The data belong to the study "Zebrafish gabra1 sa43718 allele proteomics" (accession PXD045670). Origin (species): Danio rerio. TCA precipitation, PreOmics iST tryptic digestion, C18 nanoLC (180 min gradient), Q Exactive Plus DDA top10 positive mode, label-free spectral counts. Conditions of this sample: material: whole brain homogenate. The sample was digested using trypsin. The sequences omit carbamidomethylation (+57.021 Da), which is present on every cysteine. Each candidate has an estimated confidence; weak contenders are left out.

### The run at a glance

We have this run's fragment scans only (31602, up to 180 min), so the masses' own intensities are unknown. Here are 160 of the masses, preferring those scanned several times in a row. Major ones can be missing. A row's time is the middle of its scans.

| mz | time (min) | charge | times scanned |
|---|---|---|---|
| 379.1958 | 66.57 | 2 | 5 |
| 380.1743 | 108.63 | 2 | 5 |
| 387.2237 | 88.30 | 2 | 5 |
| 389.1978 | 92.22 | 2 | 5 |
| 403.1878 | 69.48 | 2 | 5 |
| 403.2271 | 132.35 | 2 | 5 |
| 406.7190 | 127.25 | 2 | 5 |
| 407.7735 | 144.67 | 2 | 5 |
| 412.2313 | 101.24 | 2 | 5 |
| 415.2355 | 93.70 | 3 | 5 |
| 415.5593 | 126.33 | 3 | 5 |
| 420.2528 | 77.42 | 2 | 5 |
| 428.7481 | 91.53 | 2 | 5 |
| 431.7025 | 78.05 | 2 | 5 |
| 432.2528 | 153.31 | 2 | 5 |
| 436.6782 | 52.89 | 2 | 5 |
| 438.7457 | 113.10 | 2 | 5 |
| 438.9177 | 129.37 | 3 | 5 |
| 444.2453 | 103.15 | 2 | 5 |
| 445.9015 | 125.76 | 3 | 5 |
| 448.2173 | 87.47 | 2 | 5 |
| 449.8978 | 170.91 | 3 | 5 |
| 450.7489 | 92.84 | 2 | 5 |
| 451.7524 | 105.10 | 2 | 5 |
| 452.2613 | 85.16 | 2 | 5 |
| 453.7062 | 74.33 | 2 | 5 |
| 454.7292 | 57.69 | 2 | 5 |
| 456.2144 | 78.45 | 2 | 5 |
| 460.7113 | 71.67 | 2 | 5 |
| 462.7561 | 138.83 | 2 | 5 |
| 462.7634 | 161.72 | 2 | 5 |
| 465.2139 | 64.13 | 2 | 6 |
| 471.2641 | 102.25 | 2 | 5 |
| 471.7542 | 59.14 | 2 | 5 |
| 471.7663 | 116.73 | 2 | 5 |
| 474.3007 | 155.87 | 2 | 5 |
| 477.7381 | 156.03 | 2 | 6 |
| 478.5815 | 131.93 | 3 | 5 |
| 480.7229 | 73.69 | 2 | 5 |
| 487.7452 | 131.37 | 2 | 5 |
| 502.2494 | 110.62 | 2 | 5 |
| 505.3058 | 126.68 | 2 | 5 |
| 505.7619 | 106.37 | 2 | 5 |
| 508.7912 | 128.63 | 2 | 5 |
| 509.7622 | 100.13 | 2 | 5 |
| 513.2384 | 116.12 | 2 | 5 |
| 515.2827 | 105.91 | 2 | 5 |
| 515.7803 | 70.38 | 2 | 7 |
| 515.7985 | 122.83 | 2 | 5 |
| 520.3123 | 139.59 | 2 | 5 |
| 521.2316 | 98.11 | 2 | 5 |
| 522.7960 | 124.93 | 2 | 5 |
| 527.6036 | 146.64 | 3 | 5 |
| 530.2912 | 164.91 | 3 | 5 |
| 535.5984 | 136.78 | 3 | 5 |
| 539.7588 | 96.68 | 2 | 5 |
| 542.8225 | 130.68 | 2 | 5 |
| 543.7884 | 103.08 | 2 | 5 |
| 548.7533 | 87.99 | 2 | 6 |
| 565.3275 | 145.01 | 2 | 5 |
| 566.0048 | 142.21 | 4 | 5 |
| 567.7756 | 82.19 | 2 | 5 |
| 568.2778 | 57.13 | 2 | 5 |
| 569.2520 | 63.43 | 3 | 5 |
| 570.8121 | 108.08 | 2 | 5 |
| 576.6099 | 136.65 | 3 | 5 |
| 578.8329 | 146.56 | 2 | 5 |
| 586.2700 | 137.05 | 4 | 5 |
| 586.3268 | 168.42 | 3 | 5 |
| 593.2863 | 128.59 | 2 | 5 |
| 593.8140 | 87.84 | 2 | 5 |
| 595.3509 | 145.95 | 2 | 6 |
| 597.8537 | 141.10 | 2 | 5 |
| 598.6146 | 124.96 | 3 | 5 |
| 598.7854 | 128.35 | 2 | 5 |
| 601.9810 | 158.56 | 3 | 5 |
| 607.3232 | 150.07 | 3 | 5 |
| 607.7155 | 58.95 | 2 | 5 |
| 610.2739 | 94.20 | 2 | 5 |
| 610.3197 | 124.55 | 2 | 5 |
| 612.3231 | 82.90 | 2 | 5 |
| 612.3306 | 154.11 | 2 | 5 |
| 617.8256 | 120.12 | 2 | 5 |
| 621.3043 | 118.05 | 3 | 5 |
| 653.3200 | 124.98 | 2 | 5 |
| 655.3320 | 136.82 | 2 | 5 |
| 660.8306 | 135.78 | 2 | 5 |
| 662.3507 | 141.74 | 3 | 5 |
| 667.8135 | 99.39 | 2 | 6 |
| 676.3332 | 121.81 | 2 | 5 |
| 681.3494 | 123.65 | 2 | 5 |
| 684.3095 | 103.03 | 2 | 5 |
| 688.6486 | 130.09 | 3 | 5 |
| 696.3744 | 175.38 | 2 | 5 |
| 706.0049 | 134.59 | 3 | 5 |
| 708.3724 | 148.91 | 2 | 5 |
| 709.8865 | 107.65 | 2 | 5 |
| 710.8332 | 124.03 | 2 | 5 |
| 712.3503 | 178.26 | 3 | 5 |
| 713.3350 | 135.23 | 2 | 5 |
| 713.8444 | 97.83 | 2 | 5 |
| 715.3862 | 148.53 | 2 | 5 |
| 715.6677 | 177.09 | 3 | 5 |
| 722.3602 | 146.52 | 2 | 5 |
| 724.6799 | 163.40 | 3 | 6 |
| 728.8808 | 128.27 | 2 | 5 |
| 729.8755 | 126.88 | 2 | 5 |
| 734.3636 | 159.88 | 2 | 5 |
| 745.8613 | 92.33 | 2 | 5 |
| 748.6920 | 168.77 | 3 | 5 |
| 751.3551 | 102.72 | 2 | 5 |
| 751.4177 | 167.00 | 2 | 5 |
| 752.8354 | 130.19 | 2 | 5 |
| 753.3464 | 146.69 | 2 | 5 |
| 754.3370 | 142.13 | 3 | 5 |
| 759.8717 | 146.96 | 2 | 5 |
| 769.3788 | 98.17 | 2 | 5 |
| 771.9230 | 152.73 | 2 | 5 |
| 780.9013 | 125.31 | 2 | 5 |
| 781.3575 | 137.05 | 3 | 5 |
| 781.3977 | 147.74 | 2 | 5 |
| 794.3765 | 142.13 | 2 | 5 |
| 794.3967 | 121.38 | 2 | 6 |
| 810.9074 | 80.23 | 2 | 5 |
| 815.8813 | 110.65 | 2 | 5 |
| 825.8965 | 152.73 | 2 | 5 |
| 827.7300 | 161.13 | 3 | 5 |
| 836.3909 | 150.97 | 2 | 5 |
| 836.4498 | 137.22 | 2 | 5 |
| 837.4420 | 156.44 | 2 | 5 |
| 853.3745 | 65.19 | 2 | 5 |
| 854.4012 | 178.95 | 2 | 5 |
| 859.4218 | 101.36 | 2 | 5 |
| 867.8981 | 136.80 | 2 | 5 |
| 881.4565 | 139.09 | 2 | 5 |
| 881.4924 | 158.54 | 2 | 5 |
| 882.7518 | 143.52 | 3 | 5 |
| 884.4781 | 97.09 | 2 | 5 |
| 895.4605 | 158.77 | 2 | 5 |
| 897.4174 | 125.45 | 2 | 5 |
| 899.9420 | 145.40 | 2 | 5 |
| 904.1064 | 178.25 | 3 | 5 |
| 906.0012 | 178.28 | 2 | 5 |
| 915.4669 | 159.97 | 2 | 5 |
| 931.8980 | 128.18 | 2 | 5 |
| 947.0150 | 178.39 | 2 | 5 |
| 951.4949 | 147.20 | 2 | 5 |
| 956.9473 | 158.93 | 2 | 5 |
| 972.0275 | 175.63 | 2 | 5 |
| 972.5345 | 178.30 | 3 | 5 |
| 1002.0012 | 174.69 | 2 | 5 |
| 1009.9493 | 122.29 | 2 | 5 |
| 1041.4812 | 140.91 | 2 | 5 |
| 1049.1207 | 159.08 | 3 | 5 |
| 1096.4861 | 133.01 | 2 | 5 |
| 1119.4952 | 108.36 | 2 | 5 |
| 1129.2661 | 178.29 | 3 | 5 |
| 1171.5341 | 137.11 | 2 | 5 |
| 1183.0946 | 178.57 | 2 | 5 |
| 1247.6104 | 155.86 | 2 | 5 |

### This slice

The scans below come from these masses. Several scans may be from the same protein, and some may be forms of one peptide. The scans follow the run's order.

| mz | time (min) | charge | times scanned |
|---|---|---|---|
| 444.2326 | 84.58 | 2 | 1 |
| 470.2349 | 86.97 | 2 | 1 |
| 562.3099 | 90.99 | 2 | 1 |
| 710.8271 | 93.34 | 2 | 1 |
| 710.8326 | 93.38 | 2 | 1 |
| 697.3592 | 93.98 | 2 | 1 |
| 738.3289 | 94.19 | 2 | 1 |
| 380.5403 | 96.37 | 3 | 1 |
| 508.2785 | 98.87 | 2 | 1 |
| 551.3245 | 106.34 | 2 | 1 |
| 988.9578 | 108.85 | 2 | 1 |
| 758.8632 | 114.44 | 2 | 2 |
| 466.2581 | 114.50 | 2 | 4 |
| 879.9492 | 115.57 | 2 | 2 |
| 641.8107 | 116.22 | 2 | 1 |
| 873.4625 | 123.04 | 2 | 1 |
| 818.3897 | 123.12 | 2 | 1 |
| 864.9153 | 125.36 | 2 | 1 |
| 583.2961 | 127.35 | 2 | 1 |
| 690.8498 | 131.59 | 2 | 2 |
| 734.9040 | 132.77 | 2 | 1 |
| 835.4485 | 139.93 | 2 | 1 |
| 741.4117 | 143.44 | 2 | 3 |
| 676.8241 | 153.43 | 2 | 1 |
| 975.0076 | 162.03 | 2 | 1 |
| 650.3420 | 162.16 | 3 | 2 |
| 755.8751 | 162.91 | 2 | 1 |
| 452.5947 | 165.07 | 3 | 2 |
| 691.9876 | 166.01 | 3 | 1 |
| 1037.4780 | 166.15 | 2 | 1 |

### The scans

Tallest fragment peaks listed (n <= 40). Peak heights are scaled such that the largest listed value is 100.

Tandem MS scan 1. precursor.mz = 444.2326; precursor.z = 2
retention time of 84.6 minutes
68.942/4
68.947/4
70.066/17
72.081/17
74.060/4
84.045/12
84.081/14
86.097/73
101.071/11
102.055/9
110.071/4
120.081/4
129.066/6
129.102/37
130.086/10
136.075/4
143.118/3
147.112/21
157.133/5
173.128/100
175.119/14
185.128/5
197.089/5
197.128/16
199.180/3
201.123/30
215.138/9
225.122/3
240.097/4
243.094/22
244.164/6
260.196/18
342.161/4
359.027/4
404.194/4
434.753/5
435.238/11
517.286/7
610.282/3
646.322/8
Candidate: unknown

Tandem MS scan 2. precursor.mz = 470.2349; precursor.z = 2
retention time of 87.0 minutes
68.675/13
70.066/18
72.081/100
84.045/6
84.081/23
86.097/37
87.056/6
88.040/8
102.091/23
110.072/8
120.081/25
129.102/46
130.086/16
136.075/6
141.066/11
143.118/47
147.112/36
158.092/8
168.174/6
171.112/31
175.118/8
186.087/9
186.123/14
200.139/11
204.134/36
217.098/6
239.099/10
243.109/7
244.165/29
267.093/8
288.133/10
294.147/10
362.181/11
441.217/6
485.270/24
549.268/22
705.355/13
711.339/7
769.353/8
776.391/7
Candidate: VAAEQFM[Oxidation]K
Assignment confidence: almost certain, 99%
Could also be: none
Ions assigned:
- Imm-V, 72.081
- Imm-E-H2O, 84.045
- Imm-K-NH3, 84.081
- Imm-F, 120.081
- y1-H2O, 129.102
- y1-NH3, 130.086
- a2, 143.118
- y1, 147.112
- b2, 171.112
- y2, 294.147
- y3, 441.217
- y6-CH4SO, 705.355
- y6, 769.353
- y7-CH4SO, 776.391

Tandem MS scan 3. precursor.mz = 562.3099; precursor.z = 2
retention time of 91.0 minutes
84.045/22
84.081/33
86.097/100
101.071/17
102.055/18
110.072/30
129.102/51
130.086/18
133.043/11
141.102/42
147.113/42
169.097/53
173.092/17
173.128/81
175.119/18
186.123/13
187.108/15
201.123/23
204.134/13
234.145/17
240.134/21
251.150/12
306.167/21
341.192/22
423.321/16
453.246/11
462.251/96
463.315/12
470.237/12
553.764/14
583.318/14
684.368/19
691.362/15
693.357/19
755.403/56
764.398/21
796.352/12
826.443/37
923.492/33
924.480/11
Candidate: SLPAATIEHGK
Assignment confidence: almost certain, 99%
Could also be: none
Ions assigned:
- Imm-E-H2O, 84.045
- Imm-K-NH3, 84.081
- Imm-L/I, 86.097
- Imm-E, 102.055
- Imm-H, 110.072
- y1-H2O, 129.102
- y1-NH3, 130.086
- PA-CO internal, 141.102
- y1, 147.113
- PA internal, 169.097
- AT internal, 173.092
- a2, 173.128
- y2-H2O, 186.123
- y2-NH3, 187.108
- b2, 201.123
- y2, 204.134
- PAA internal, 240.134
- y3, 341.192
- y9-H2O^2, 453.246
- y9^2, 462.251
- y4, 470.237
- y5, 583.318
- y6, 684.368
- y7, 755.403
- y8, 826.443
- y9, 923.492

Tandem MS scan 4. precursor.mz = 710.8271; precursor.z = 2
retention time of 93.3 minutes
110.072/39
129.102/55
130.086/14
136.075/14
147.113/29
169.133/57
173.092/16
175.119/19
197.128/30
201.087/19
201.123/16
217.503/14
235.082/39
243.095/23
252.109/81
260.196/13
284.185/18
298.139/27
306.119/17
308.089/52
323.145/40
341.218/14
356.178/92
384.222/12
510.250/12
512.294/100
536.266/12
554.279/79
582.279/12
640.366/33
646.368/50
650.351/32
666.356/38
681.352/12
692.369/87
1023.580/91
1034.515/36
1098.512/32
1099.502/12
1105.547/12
Candidate: NHAPSDLYQM[Oxidation]TK
Assignment confidence: highly likely, 90%
Could also be: none
Ions assigned:
- Imm-H, 110.072
- y1-H2O, 129.102
- y1-NH3, 130.086
- Imm-Y, 136.075
- y1, 147.113
- b2-NH3, 235.082
- b2, 252.109
- b3-NH3, 306.119
- b3, 323.145
- y9-CH4SO, 1034.515
- y9, 1098.512
- y10-CH4SO, 1105.547

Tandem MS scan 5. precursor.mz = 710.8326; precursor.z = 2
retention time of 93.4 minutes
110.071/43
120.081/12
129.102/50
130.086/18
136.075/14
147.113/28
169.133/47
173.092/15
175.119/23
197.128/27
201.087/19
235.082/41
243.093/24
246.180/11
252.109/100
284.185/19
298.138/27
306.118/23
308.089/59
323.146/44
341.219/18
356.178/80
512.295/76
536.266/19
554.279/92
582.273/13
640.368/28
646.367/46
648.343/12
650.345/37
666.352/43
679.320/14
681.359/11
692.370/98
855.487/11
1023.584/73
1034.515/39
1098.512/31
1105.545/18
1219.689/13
The same precursor as scan 4 and at about the same time. The peaks in common include scan 4's b2, b3, y1 and y9.
Candidate: NHAPSDLYQM[Oxidation]TK
Assignment confidence: highly likely, 90%
Could also be: none
Ions assigned:
- Imm-H, 110.071
- y1-H2O, 129.102
- y1-NH3, 130.086
- Imm-Y, 136.075
- y1, 147.113
- b2-NH3, 235.082
- b2, 252.109
- b3-NH3, 306.118
- b3, 323.146
- y9-CH4SO, 1034.515
- y9, 1098.512
- y10-CH4SO, 1105.545

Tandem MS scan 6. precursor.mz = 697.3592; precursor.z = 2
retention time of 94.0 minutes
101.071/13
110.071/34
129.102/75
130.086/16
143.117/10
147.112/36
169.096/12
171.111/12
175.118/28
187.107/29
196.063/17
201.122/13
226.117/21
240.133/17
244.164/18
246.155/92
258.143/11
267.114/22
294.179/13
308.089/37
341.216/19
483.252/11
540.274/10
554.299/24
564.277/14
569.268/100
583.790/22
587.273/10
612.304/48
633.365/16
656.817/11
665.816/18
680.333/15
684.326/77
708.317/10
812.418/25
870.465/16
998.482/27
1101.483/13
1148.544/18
Candidate: GLGPAGEKPPEDAR
Assignment confidence: almost certain, 99%
Could also be: none
Ions assigned:
- a2, 143.117
- PA internal, 169.096
- b2, 171.111
- y1, 175.118
- GPA internal, 226.117
- EK-H2O internal, 240.133
- y2, 246.155
- EK internal, 258.143
- PAGEK internal, 483.252
- b7-H2O, 564.277
- y5-H2O, 569.268
- y11^2, 583.790
- y5, 587.273
- y12^2, 612.304
- y6, 684.326
- y7, 812.418
- y9, 998.482
- b12, 1148.544

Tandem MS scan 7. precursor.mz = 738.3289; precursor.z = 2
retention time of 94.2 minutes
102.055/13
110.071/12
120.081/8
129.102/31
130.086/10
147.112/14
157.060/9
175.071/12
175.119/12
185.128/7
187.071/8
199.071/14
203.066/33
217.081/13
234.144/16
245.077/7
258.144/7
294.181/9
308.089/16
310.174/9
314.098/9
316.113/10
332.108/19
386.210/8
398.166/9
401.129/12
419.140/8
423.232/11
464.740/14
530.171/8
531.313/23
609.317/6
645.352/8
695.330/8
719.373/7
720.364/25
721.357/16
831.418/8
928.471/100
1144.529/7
Candidate: SDESEPGENPSISK
Assignment confidence: almost certain, 99%
Could also be: none
Ions assigned:
- Imm-E, 102.055
- y1-H2O, 129.102
- y1-NH3, 130.086
- y1, 147.112
- a2, 175.071
- GE internal, 187.071
- ES-H2O internal, 199.071
- b2, 203.066
- ES internal, 217.081
- y2, 234.144
- DE internal, 245.077
- b3-H2O, 314.098
- b3, 332.108
- PGEN internal, 398.166
- b4-H2O, 401.129
- b4, 419.140
- y9^2, 464.740
- b5-H2O, 530.171
- y5, 531.313
- y6, 645.352
- y8, 831.418
- y9, 928.471

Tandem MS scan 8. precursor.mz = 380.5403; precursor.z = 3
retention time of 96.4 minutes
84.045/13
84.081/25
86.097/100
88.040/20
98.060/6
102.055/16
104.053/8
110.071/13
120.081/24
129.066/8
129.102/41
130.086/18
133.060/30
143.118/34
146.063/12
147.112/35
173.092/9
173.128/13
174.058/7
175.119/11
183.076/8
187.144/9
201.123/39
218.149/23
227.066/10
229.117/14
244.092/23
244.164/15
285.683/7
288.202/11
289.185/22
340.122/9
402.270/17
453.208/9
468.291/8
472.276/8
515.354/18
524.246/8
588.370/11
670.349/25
Candidate: VEAGISDHLAK
Assignment confidence: almost certain, 99%
Could also be: none
Ions assigned:
- Imm-E-H2O, 84.045
- Imm-K-NH3, 84.081
- Imm-L/I, 86.097
- Imm-D, 88.040
- Imm-E, 102.055
- Imm-H, 110.071
- y1-H2O, 129.102
- y1-NH3, 130.086
- y1, 147.112
- a2, 201.123
- y2, 218.149
- b2, 229.117
- SDH internal, 340.122
- ISDH internal, 453.208
- y4, 468.291
- y6, 670.349

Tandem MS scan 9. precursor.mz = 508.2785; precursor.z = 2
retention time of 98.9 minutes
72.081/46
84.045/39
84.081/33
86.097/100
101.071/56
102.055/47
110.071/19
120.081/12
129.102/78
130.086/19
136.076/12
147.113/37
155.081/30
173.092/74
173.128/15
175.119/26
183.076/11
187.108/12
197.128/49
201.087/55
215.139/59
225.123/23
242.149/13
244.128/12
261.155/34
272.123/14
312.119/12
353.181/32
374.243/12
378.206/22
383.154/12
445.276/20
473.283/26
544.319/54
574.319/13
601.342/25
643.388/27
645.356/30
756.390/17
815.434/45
Candidate: ELQAEALNK
Assignment confidence: highly likely, 90%
Could also be: none
Ions assigned:
- Imm-E-H2O, 84.045
- Imm-K-NH3, 84.081
- Imm-L/I, 86.097
- Imm-Q, 101.071
- a1, 102.055
- y1-H2O, 129.102
- y1-NH3, 130.086
- y1, 147.113
- a2, 215.139
- b2-H2O, 225.123
- y2-NH3, 244.128
- y2, 261.155
- AEA internal, 272.123
- b3-H2O, 353.181
- y3, 374.243
- y7-H2O^2, 378.206
- y4, 445.276
- y5, 574.319
- y6, 645.356
- y7-NH3, 756.390
Another precursor seems to contribute: AEGDVAALNR, charge 2, m/z 508.26; its peaks: y1 175.119, b2 201.087, y4 473.283, y5 544.319, y6 643.388, y8 815.434

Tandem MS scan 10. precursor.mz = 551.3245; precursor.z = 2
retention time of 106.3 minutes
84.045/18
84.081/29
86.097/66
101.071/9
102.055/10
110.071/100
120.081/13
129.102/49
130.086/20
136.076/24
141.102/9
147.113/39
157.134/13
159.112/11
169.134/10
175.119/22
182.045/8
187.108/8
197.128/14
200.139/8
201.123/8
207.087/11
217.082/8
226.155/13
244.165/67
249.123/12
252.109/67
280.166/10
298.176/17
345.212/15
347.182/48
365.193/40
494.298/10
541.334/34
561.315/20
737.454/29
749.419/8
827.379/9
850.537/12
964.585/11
Candidate: HNIPVPVTPK
Assignment confidence: almost certain, 99%
Could also be: none
Ions assigned:
- Imm-K-NH3, 84.081
- Imm-L/I, 86.097
- Imm-H, 110.071
- y1-H2O, 129.102
- y1-NH3, 130.086
- y1, 147.113
- PV-CO internal, 169.134
- PV internal, 197.128
- VT internal, 201.123
- y2-H2O, 226.155
- y2, 244.165
- b2, 252.109
- PVT-H2O internal, 280.166
- PVT internal, 298.176
- y3, 345.212
- b3-H2O, 347.182
- b3, 365.193
- PVPVT internal, 494.298
- y5, 541.334
- b5, 561.315
- y7, 737.454
- y8, 850.537
- y9, 964.585

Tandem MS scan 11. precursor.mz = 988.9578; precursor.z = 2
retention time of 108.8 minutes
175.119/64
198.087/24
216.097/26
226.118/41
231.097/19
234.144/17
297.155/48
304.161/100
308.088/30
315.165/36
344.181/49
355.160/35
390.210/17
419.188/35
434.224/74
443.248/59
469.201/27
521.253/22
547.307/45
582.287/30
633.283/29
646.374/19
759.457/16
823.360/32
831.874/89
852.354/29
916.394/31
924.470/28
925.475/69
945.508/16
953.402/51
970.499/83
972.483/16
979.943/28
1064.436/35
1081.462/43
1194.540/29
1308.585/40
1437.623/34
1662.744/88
Candidate: QSVPQENIQTSEDSEASK
Assignment confidence: almost certain, 99%
Could also be: none
Ions assigned:
- b2-H2O, 198.087
- b2, 216.097
- PQ internal, 226.118
- y2, 234.144
- b3-H2O, 297.155
- b3, 315.165
- PQE internal, 355.160
- y4, 434.224
- PQEN internal, 469.201
- y5, 521.253
- PQENI internal, 582.287
- y15-NH3^2, 823.360
- y15^2, 831.874
- y8, 852.354
- y9, 953.402
- parent-H2O^2, 979.943
- y10-NH3, 1064.436
- y10, 1081.462
- y11, 1194.540
- y12, 1308.585
- y13, 1437.623
- y15, 1662.744

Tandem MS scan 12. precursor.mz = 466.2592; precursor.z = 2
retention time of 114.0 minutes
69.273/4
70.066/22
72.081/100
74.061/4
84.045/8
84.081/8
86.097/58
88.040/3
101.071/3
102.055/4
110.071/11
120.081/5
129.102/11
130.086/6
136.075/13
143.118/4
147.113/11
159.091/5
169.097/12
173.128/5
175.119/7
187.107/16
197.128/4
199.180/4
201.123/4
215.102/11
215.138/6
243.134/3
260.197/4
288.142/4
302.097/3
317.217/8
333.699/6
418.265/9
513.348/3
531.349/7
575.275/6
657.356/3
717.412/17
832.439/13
Candidate: VDGELTGLK
Assignment confidence: almost certain, 99%
Could also be: none
Ions assigned:
- Imm-V, 72.081
- Imm-T, 74.061
- Imm-E-H2O, 84.045
- Imm-K-NH3, 84.081
- Imm-L/I, 86.097
- Imm-D, 88.040
- Imm-E, 102.055
- y1-H2O, 129.102
- y1-NH3, 130.086
- y1, 147.113
- a2, 187.107
- LT-H2O internal, 197.128
- y4-NH3^2, 201.123
- b2, 215.102
- LT internal, 215.138
- EL internal, 243.134
- y2, 260.197
- DGE internal, 302.097
- y3, 317.217
- y4, 418.265
- y5, 531.349
- y7, 717.412
- y8, 832.439

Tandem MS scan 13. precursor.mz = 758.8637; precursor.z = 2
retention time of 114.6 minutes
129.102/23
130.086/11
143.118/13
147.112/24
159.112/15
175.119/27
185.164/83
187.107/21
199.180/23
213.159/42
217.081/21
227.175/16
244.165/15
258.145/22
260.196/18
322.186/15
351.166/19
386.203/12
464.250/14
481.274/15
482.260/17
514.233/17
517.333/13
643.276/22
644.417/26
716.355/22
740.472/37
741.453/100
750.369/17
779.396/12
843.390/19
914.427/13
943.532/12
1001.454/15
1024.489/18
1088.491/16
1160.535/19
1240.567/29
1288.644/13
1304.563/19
Candidate: LVSESSATVEYM[Oxidation]GK
Assignment confidence: almost certain, 99%
Could also be: none
Ions assigned:
- y1-H2O, 129.102
- y1-NH3, 130.086
- y1, 147.112
- a2, 185.164
- y2-NH3, 187.107
- b2, 213.159
- y3, 351.166
- y4, 514.233
- y5, 643.276
- y7-CH4SO, 779.396
- y7, 843.390
- y8, 914.427
- y9, 1001.454
- y10-CH4SO, 1024.489
- y10, 1088.491
- y12-CH4SO, 1240.567
- y12, 1304.563

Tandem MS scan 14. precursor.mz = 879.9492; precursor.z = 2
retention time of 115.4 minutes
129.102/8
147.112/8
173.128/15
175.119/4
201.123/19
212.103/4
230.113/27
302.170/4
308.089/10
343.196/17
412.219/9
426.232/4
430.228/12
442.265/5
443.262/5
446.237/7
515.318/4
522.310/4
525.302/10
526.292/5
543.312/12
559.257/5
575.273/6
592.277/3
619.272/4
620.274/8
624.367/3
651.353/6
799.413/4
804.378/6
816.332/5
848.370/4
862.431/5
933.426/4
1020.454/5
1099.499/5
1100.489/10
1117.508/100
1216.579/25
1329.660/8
Candidate: TVTQIVPSETQENGQK
Assignment confidence: almost certain, 99%
Could also be: none
Ions assigned:
- y1-H2O, 129.102
- y1, 147.112
- a2, 173.128
- b2, 201.123
- TQ-H2O internal, 212.103
- TQ internal, 230.113
- b3, 302.170
- TQI internal, 343.196
- b4-H2O, 412.219
- b4, 430.228
- VTQI internal, 442.265
- y4, 446.237
- a5, 515.318
- b5-H2O, 525.302
- b5, 543.312
- y10^2, 559.257
- y5, 575.273
- b6-H2O, 624.367
- y7, 804.378
- y8, 933.426
- y9, 1020.454
- y10-H2O, 1099.499
- y10-NH3, 1100.489
- y10, 1117.508
- y11, 1216.579
- y12, 1329.660

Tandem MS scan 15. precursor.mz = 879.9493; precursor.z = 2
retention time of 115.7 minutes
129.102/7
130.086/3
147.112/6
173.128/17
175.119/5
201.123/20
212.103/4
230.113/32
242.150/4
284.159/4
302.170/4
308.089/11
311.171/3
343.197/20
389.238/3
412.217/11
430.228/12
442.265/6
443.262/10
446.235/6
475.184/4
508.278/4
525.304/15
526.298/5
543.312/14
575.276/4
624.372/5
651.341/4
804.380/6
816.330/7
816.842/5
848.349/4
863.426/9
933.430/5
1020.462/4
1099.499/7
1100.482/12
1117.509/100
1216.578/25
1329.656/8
The same precursor as scan 14 and at about the same time. The peaks in common include scan 14's y4, y5, y7, y8, y9, y10, y11 and y12.
Candidate: TVTQIVPSETQENGQK
Assignment confidence: almost certain, 99%
Could also be: none
Ions assigned:
- y1-H2O, 129.102
- y1-NH3, 130.086
- y1, 147.112
- a2, 173.128
- b2, 201.123
- TQ-H2O internal, 212.103
- TQ internal, 230.113
- QI internal, 242.150
- b3-H2O, 284.159
- b3, 302.170
- TQI internal, 343.197
- b4-H2O, 412.217
- b4, 430.228
- VTQI internal, 442.265
- y4, 446.235
- b5-H2O, 525.304
- b5, 543.312
- y5, 575.276
- b6-H2O, 624.372
- y7, 804.380
- y8, 933.430
- y9, 1020.462
- y10-H2O, 1099.499
- y10-NH3, 1100.482
- y10, 1117.509
- y11, 1216.578
- y12, 1329.656

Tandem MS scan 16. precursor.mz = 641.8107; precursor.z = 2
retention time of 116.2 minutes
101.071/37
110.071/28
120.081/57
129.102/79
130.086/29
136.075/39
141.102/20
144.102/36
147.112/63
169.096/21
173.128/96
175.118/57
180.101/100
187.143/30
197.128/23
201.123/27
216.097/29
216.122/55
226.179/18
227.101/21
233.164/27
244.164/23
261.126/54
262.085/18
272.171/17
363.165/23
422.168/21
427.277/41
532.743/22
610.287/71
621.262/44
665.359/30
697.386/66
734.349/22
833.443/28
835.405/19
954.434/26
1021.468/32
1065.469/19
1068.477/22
Candidate: TVQGYLAQCDK
Assignment confidence: almost certain, 99%
Could also be: none
Ions assigned:
- Imm-Q, 101.071
- y1-H2O, 129.102
- y1-NH3, 130.086
- Imm-Y, 136.075
- y1, 147.112
- a2, 173.128
- b2, 201.123
- y3, 422.168
- y9-H2O^2, 532.743
- y5, 621.262
- y6, 734.349
- y8, 954.434
- b9, 1021.468
- y9-NH3, 1065.469

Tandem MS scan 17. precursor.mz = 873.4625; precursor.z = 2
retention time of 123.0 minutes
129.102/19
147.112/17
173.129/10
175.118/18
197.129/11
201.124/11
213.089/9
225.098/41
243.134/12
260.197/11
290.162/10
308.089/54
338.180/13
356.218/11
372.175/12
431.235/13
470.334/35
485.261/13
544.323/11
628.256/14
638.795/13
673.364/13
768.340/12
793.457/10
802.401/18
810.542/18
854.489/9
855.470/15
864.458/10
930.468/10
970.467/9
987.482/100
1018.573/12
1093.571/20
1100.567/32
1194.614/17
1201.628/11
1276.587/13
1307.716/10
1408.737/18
Candidate: HSITLTGQDGHEPLLK
Assignment confidence: almost certain, 99%
Could also be: none
Ions assigned:
- y1-H2O, 129.102
- y1, 147.112
- b2, 225.098
- y2, 260.197
- b3, 338.180
- y4, 470.334
- b12^2, 638.795
- y7, 793.457
- parent-H2O^2, 864.458
- y10, 1093.571
- y11, 1194.614
- b12, 1276.587
- y12, 1307.716
- y13, 1408.737
Another precursor seems to contribute: LSDDNTIGQEEIQQR, charge 2, m/z 873.42; its peaks: y1 175.118, b2 201.124, y3 431.235, y4 544.323, y5 673.364, y6 802.401, y7 930.468, y8 987.482, y9 1100.567

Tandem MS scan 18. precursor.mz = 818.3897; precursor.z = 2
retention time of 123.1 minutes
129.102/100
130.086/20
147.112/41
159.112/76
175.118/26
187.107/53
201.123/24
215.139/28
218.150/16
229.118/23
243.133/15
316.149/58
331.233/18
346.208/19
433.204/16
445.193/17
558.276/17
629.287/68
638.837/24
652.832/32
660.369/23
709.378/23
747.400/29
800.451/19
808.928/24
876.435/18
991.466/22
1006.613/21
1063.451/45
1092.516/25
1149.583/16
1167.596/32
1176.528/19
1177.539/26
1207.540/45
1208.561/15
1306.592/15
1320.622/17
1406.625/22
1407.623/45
Candidate: SVELDTDESGGSLAQK
Assignment confidence: almost certain, 98%
Could also be: none
Ions assigned:
- y1-H2O, 129.102
- y1-NH3, 130.086
- y1, 147.112
- a2, 159.112
- b2, 187.107
- b3, 316.149
- y3, 346.208
- LDTD internal, 445.193
- y7, 660.369
- y8, 747.400
- y9, 876.435
- y10, 991.466
- y11, 1092.516
- y12, 1207.540
- y13, 1320.622
Another precursor seems to contribute: KVTELGEELSDEER, charge 2, m/z 817.40; its peaks: y1 175.118, y3 433.204, y9 1063.451, y10 1176.528, y12 1406.625

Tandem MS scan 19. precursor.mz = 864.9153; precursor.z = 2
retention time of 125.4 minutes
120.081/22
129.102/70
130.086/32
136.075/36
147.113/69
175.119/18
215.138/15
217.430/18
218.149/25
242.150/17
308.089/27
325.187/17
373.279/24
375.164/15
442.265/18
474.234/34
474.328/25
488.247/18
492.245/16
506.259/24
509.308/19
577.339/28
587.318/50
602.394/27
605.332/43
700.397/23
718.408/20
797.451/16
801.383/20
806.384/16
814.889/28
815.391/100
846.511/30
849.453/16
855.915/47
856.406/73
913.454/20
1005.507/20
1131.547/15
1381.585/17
Candidate: QLEESHDSLTEELAK
Assignment confidence: highly likely, 90%
Could also be: none
Ions assigned:
- y1-H2O, 129.102
- y1-NH3, 130.086
- y1, 147.113
- y2, 218.149
- b2, 242.150
- y4-H2O, 442.265
- parent-H2O^2, 855.915
- parent-NH3^2, 856.406
- y9, 1005.507
- b12-NH3, 1381.585

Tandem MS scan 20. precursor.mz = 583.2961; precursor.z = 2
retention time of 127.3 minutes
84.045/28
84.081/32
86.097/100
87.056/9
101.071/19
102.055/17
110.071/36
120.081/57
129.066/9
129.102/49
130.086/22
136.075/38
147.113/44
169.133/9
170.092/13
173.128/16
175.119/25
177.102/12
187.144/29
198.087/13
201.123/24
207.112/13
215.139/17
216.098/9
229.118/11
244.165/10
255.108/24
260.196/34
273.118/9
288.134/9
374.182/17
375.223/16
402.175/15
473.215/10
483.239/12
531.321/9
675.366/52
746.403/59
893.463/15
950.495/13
Candidate: GGTGFAGSGVDLK
Assignment confidence: almost certain, 99%
Could also be: none
Ions assigned:
- Imm-K-NH3, 84.081
- Imm-L/I, 86.097
- a2, 87.056
- AG-CO internal, 101.071
- Imm-F, 120.081
- AG internal, 129.066
- y1-H2O, 129.102
- y1-NH3, 130.086
- y1, 147.113
- b3-H2O, 198.087
- DL-CO internal, 201.123
- b3, 216.098
- DL internal, 229.118
- b4-H2O, 255.108
- y2, 260.196
- b4, 273.118
- y3, 375.223
- b5-H2O, 402.175
- b6-H2O, 473.215
- y7, 675.366
- y8, 746.403
- y9, 893.463
- y10, 950.495

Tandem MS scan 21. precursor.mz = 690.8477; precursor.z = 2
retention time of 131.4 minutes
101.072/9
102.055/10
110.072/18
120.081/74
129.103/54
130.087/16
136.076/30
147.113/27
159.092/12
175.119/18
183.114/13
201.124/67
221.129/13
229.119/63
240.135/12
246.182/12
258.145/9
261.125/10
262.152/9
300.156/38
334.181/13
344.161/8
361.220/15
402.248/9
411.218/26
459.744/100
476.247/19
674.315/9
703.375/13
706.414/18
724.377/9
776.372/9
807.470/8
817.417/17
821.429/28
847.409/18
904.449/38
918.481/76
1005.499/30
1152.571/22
Candidate: EVFTSNNIDVSR
Assignment confidence: highly likely, 90%
Could also be: none
Ions assigned:
- a1, 102.055
- Imm-F, 120.081
- y1, 175.119
- a2, 201.124
- b2, 229.119
- y2, 262.152
- y3, 361.220
- y4, 476.247
- y6, 703.375
- y7, 817.417
- y8, 904.449
- y9, 1005.499
- y10, 1152.571
Another precursor seems to contribute: DIAYPPGPPSNPR, charge 2, m/z 690.85; its peaks: b3 300.156, y7 724.377, y8 821.429, y9 918.481

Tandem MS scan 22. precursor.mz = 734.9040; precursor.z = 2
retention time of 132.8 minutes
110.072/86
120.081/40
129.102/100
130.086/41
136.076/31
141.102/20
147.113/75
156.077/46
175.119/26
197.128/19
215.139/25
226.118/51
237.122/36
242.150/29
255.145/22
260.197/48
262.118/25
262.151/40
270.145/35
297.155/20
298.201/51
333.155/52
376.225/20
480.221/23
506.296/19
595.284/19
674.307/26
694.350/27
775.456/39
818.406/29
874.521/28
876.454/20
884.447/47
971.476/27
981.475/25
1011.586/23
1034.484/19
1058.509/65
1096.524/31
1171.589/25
Candidate: LDGTAHVVSSEILK
Assignment confidence: highly likely, 90%
Could also be: none
Ions assigned:
- Imm-H, 110.072
- y1-H2O, 129.102
- y1-NH3, 130.086
- y1, 147.113
- y2, 260.197
- y9^2, 506.296
- b6, 595.284
- b7, 694.350
- y7, 775.456
- y8, 874.521
- y9, 1011.586
- b11, 1096.524

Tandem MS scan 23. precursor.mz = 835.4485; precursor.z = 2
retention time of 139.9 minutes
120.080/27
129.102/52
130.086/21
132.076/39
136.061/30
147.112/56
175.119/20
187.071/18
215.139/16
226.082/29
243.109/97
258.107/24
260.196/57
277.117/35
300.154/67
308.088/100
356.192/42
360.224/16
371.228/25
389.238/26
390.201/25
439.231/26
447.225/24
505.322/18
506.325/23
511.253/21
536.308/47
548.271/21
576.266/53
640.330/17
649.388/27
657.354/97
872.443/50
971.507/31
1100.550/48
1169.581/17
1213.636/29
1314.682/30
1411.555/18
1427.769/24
Candidate: NQLTLEVSQPAENVK
Assignment confidence: highly likely, 90%
Could also be: none
Ions assigned:
- y1-H2O, 129.102
- y1-NH3, 130.086
- y1, 147.112
- LT internal, 215.139
- b2-NH3, 226.082
- b2, 243.109
- b3, 356.192
- y3, 360.224
- b4-H2O, 439.231
- PAENV internal, 511.253
- y6-NH3, 640.330
- y6, 657.354
- y8, 872.443
- y9, 971.507
- y10, 1100.550
- y11, 1213.636
- y12, 1314.682
- y13, 1427.769

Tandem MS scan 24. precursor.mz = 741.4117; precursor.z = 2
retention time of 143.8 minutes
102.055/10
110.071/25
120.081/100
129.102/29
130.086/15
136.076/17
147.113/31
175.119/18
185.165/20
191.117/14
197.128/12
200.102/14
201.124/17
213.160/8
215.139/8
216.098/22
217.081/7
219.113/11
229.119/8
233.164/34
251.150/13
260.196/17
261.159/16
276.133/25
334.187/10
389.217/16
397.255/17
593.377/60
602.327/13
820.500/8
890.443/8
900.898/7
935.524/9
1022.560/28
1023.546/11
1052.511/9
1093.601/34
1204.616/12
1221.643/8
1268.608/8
Candidate: IFQASDNIPVHLK
Assignment confidence: almost certain, 99%
Could also be: none
Ions assigned:
- Imm-H, 110.071
- Imm-F, 120.081
- y1-H2O, 129.102
- y1-NH3, 130.086
- y1, 147.113
- PV internal, 197.128
- QA internal, 200.102
- a2, 233.164
- HL internal, 251.150
- y2, 260.196
- b2, 261.159
- FQ internal, 276.133
- PVH internal, 334.187
- b3, 389.217
- y3, 397.255
- y5, 593.377
- y11-H2O^2, 602.327
- y7, 820.500
- y8, 935.524
- y9, 1022.560
- y10, 1093.601
- b11-H2O, 1204.616
- y11, 1221.643

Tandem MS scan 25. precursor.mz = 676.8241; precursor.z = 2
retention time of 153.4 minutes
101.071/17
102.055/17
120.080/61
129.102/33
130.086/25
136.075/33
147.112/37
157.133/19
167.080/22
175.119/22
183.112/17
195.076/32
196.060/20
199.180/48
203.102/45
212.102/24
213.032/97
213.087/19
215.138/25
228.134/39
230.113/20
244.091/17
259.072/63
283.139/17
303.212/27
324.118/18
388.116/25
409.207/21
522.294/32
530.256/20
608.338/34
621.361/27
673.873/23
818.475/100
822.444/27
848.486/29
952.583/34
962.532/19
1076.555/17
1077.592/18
Candidate: EM[Oxidation]EEPLSGFGIK
Assignment confidence: highly likely, 90%
Could also be: none
Ions assigned:
- a1, 102.055
- Imm-F, 120.080
- y1-H2O, 129.102
- y1-NH3, 130.086
- y1, 147.112
- b2-CH4SO, 213.087
- b2-H2O, 259.072
- b3-H2O, 388.116
- y6, 608.338
- y8, 818.475
- y10, 1076.555

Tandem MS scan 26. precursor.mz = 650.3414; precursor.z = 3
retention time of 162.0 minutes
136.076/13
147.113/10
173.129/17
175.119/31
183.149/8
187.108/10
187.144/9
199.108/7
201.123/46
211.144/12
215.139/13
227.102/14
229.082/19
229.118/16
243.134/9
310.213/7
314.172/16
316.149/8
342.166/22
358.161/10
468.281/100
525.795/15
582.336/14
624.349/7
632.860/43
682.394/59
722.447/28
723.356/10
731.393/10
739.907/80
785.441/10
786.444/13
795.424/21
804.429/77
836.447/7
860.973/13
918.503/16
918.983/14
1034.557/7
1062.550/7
Candidate: [Acetyl]-ADLEDVTLDGRPLHSLR
Assignment confidence: almost certain, 99%
Could also be: none
Ions assigned:
- VT-CO internal, 173.129
- y1, 175.119
- PL-CO internal, 183.149
- TL-CO internal, 187.144
- VT internal, 201.123
- PL internal, 211.144
- TL internal, 215.139
- b2, 229.082
- DL internal, 229.118
- LE internal, 243.134
- a3, 314.172
- DVT internal, 316.149
- b3, 342.166
- DLE internal, 358.161
- y8^2, 468.281
- y9^2, 525.795
- y10^2, 582.336
- y11-NH3^2, 624.349
- y11^2, 632.860
- y12^2, 682.394
- y13-NH3^2, 731.393
- y13^2, 739.907
- y14-H2O^2, 795.424
- y14^2, 804.429
- y15^2, 860.973

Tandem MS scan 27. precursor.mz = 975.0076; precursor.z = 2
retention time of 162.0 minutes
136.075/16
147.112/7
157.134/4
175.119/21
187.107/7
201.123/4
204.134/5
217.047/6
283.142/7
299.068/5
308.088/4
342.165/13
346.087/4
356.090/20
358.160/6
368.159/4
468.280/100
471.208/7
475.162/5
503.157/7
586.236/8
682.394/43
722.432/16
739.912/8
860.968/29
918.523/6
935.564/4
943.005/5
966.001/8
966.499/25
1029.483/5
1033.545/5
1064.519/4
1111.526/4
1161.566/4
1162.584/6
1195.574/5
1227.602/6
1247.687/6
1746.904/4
The same neutral mass as scan 26, in a different charge state and at about the same time. Recurring here: scan 26's b3, y1, y8^2, y12^2, y13^2 and y15^2.
Candidate: [Acetyl]-ADLEDVTLDGRPLHSLR
Assignment confidence: highly likely, 90%
Could also be: none
Ions assigned:
- y1, 175.119
- VT internal, 201.123
- b3, 342.165
- DLE internal, 358.160
- y8^2, 468.280
- b4, 471.208
- b5, 586.236
- y12^2, 682.394
- y6, 722.432
- y13^2, 739.912
- y15^2, 860.968
- y8-NH3, 918.523
- y8, 935.564
- parent-H2O^2, 966.001
- parent-NH3^2, 966.499
- y9-NH3, 1033.545
- b11, 1227.602
- y11-NH3, 1247.687

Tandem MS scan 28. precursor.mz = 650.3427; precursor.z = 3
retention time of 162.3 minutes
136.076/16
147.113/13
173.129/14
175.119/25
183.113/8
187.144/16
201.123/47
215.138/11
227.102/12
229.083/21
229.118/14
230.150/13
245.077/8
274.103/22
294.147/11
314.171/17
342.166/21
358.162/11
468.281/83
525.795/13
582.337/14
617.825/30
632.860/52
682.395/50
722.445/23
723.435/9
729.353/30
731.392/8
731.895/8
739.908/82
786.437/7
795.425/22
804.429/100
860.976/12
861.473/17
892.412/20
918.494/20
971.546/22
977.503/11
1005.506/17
The same precursor as scan 26 and at about the same time. Recurring here: scan 26's y8^2, y9^2, y10^2, y11^2, y12^2, y13^2, y14^2 and y15^2.
Candidate: [Acetyl]-ADLEDVTLDGRPLHSLR
Assignment confidence: almost certain, 99%
Could also be: none
Ions assigned:
- VT-CO internal, 173.129
- y1, 175.119
- VT-H2O internal, 183.113
- TL-CO internal, 187.144
- VT internal, 201.123
- TL internal, 215.138
- b2, 229.083
- DL internal, 229.118
- ED internal, 245.077
- a3, 314.171
- b3, 342.166
- DLE internal, 358.162
- y8^2, 468.281
- y9^2, 525.795
- y10^2, 582.337
- y11^2, 632.860
- y12^2, 682.395
- y13-NH3^2, 731.392
- y13-NH3^2 13C, 731.895
- y13^2, 739.908
- y14-H2O^2, 795.425
- y14^2, 804.429
- y15^2, 860.976
- y15^2 13C, 861.473
- y16^2, 918.494

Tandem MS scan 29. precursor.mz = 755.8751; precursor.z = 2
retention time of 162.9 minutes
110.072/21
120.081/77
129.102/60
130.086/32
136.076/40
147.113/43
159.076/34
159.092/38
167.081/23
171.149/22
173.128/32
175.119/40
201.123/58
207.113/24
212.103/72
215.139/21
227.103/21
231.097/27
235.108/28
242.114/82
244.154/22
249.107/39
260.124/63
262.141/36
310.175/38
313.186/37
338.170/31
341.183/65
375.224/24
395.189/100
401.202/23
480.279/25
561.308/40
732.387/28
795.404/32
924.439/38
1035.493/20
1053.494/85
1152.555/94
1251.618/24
Candidate: TGTVVEESFWIDK
Assignment confidence: almost certain, 99%
Could also be: none
Ions assigned:
- Imm-F, 120.081
- y1-H2O, 129.102
- y1-NH3, 130.086
- y1, 147.113
- b2, 159.076
- Imm-W, 159.092
- TV-CO internal, 173.128
- TV internal, 201.123
- SF-CO internal, 207.113
- SF internal, 235.108
- b3-H2O, 242.114
- b3, 260.124
- y2, 262.141
- b4-H2O, 341.183
- y3, 375.224
- y4, 561.308
- y6, 795.404
- y7, 924.439
- y8, 1053.494
- y9, 1152.555
- y10, 1251.618

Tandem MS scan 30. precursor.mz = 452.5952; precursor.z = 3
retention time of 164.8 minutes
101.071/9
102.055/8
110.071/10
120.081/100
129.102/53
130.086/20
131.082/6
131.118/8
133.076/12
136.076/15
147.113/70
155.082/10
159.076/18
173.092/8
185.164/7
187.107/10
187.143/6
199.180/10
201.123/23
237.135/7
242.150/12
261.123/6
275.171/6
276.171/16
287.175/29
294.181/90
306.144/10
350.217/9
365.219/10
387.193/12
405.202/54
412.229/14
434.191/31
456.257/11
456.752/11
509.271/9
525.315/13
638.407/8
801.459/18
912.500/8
Candidate: EAILQYILHQK
Assignment confidence: almost certain, 99%
Could also be: none
Ions assigned:
- Imm-Q, 101.071
- a1, 102.055
- Imm-H, 110.071
- y1-H2O, 129.102
- y1-NH3, 130.086
- Imm-Y, 136.076
- y1, 147.113
- a2, 173.092
- y2, 275.171
- y3, 412.229
- y7-NH3^2, 456.752
- y4, 525.315
- y5, 638.407
- y6, 801.459
- y7-NH3, 912.500

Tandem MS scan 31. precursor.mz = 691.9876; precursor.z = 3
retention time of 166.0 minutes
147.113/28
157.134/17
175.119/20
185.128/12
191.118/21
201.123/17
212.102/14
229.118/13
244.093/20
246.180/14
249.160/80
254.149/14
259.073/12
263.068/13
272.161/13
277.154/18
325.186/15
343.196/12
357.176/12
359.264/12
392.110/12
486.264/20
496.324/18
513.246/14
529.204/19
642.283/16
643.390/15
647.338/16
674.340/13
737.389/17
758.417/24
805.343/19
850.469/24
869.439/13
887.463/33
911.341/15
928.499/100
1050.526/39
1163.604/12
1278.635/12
Candidate: YLDQM[Oxidation]EDLYEDFHIVK
Assignment confidence: almost certain, 99%
Could also be: none
Ions assigned:
- y1, 147.113
- LD-CO internal, 201.123
- LD internal, 229.118
- DQ internal, 244.093
- y2, 246.180
- a2, 249.160
- b2, 277.154
- LDQ internal, 357.176
- y3, 359.264
- M[Oxidation]ED internal, 392.110
- y4, 496.324
- DFHI internal, 513.246
- EDFH internal, 529.204
- y5, 643.390
- y6, 758.417
- y7, 887.463
- b7, 911.341
- y8, 1050.526
- y9, 1163.604
- y10, 1278.635

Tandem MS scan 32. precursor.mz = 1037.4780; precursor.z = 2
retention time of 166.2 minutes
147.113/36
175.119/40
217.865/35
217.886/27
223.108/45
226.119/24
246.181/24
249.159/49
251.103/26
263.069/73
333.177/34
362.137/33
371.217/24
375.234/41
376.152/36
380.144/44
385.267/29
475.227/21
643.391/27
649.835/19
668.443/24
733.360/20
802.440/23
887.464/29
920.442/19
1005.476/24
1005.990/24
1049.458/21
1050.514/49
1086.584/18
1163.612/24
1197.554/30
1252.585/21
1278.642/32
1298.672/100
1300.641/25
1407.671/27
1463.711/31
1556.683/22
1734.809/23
The same neutral mass as scan 31, at another charge and at about the same time. Recurring here: scan 31's y1, y2, y5, y7, y8, y9 and y10.
Candidate: YLDQM[Oxidation]EDLYEDFHIVK
Assignment confidence: almost certain, 99%
Could also be: none
Ions assigned:
- y1, 147.113
- y2, 246.181
- a2, 249.159
- y5, 643.391
- y7, 887.464
- parent-CH4SO^2, 1005.476
- y8, 1050.514
- y9, 1163.612
- y10, 1278.642
- y11, 1407.671

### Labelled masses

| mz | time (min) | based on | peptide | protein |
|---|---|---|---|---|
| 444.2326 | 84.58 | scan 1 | unknown | - |
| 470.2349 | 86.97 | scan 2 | VAAEQFM[Oxidation]K | bag1 |
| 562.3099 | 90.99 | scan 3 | SLPAATIEHGK | apoda.1 |
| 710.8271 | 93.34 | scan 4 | NHAPSDLYQM[Oxidation]TK | ass1 |
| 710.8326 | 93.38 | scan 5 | NHAPSDLYQM[Oxidation]TK | ass1 |
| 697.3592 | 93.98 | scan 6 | GLGPAGEKPPEDAR | acin1a |
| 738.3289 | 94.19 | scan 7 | SDESEPGENPSISK | acin1a |
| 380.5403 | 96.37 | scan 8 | VEAGISDHLAK | bag1 |
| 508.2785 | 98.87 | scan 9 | ELQAEALNK | bag1 |
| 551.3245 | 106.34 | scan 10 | HNIPVPVTPK | ass1 |
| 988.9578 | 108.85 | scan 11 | QSVPQENIQTSEDSEASK | acin1a |
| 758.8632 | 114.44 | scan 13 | LVSESSATVEYM[Oxidation]GK | cox7a2l |
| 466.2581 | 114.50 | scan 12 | VDGELTGLK | bag1 |
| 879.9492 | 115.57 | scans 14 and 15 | TVTQIVPSETQENGQK | acin1a |
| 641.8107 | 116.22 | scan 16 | TVQGYLAQCDK | bag1 |
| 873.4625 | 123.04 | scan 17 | HSITLTGQDGHEPLLK | bag1 |
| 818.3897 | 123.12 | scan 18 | SVELDTDESGGSLAQK | kif5c |
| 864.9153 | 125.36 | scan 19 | QLEESHDSLTEELAK | kif5c |
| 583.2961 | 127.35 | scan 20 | GGTGFAGSGVDLK | nosip |
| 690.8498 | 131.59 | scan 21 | EVFTSNNIDVSR | apoda.1 |
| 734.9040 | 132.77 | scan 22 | LDGTAHVVSSEILK | apoda.1 |
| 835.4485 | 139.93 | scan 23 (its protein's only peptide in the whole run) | NQLTLEVSQPAENVK | ncapg (rests on one peptide) |
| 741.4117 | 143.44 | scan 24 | IFQASDNIPVHLK | cox7a2l |
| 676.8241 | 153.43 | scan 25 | EM[Oxidation]EEPLSGFGIK | bag1 |
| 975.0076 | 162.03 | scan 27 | [Acetyl]-ADLEDVTLDGRPLHSLR | acin1a |
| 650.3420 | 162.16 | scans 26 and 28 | [Acetyl]-ADLEDVTLDGRPLHSLR | acin1a |
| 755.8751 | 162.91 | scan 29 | TGTVVEESFWIDK | acin1a |
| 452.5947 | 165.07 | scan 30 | EAILQYILHQK | nosip |
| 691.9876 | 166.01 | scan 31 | YLDQM[Oxidation]EDLYEDFHIVK | get3 |
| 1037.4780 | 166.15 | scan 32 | YLDQM[Oxidation]EDLYEDFHIVK | get3 |

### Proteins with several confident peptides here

- Scans 2, 8, 9, 12, 16, 17 and 25: 7 peptides of BAG family molecular chaperone regulator 1 (bag1, A5PLC6). These scans cover residues 17-32, 60-71, 111-119, 126-134, 141-148 and 175-196 of its 206 residues.
- Scans 3, 21 and 22: 3 peptides of Apolipoprotein D (apoda.1, F1R0I2). These scans cover residues 67-80 and 150-172 of its 185 residues.
- Scans 4, 5 and 10: 2 peptides of Argininosuccinate synthase (ass1, Q66I24). These scans cover residues 166-175 and 199-210 of its 414 residues.
- Scans 6, 7, 11, 14, 15, 26, 27, 28 and 29: 6 peptides of Uncharacterized protein acin1a isoform X1 (acin1a, A0A8M2BIJ9). These scans cover residues 2-18, 1056-1069, 1175-1192, 1485-1500, 1614-1626 and 1676-1689 of its 1911 residues.
- Scans 13 and 24: 2 peptides of Cytochrome c oxidase subunit 7A2-like, mitochondrial (cox7a2l, Q7SXI1). These scans cover residues 45-58 and 67-79 of its 115 residues.
- Scans 18 and 19: 2 peptides of Kinesin-like protein (kif5c, A0A8M1NGN8). These scans cover residues 651-665 and 811-826 of its 985 residues.
- Scans 20 and 30: 2 peptides of Nitric oxide synthase-interacting protein (nosip, Q5U3S7). These scans cover residues 68-78 and 282-294 of its 304 residues.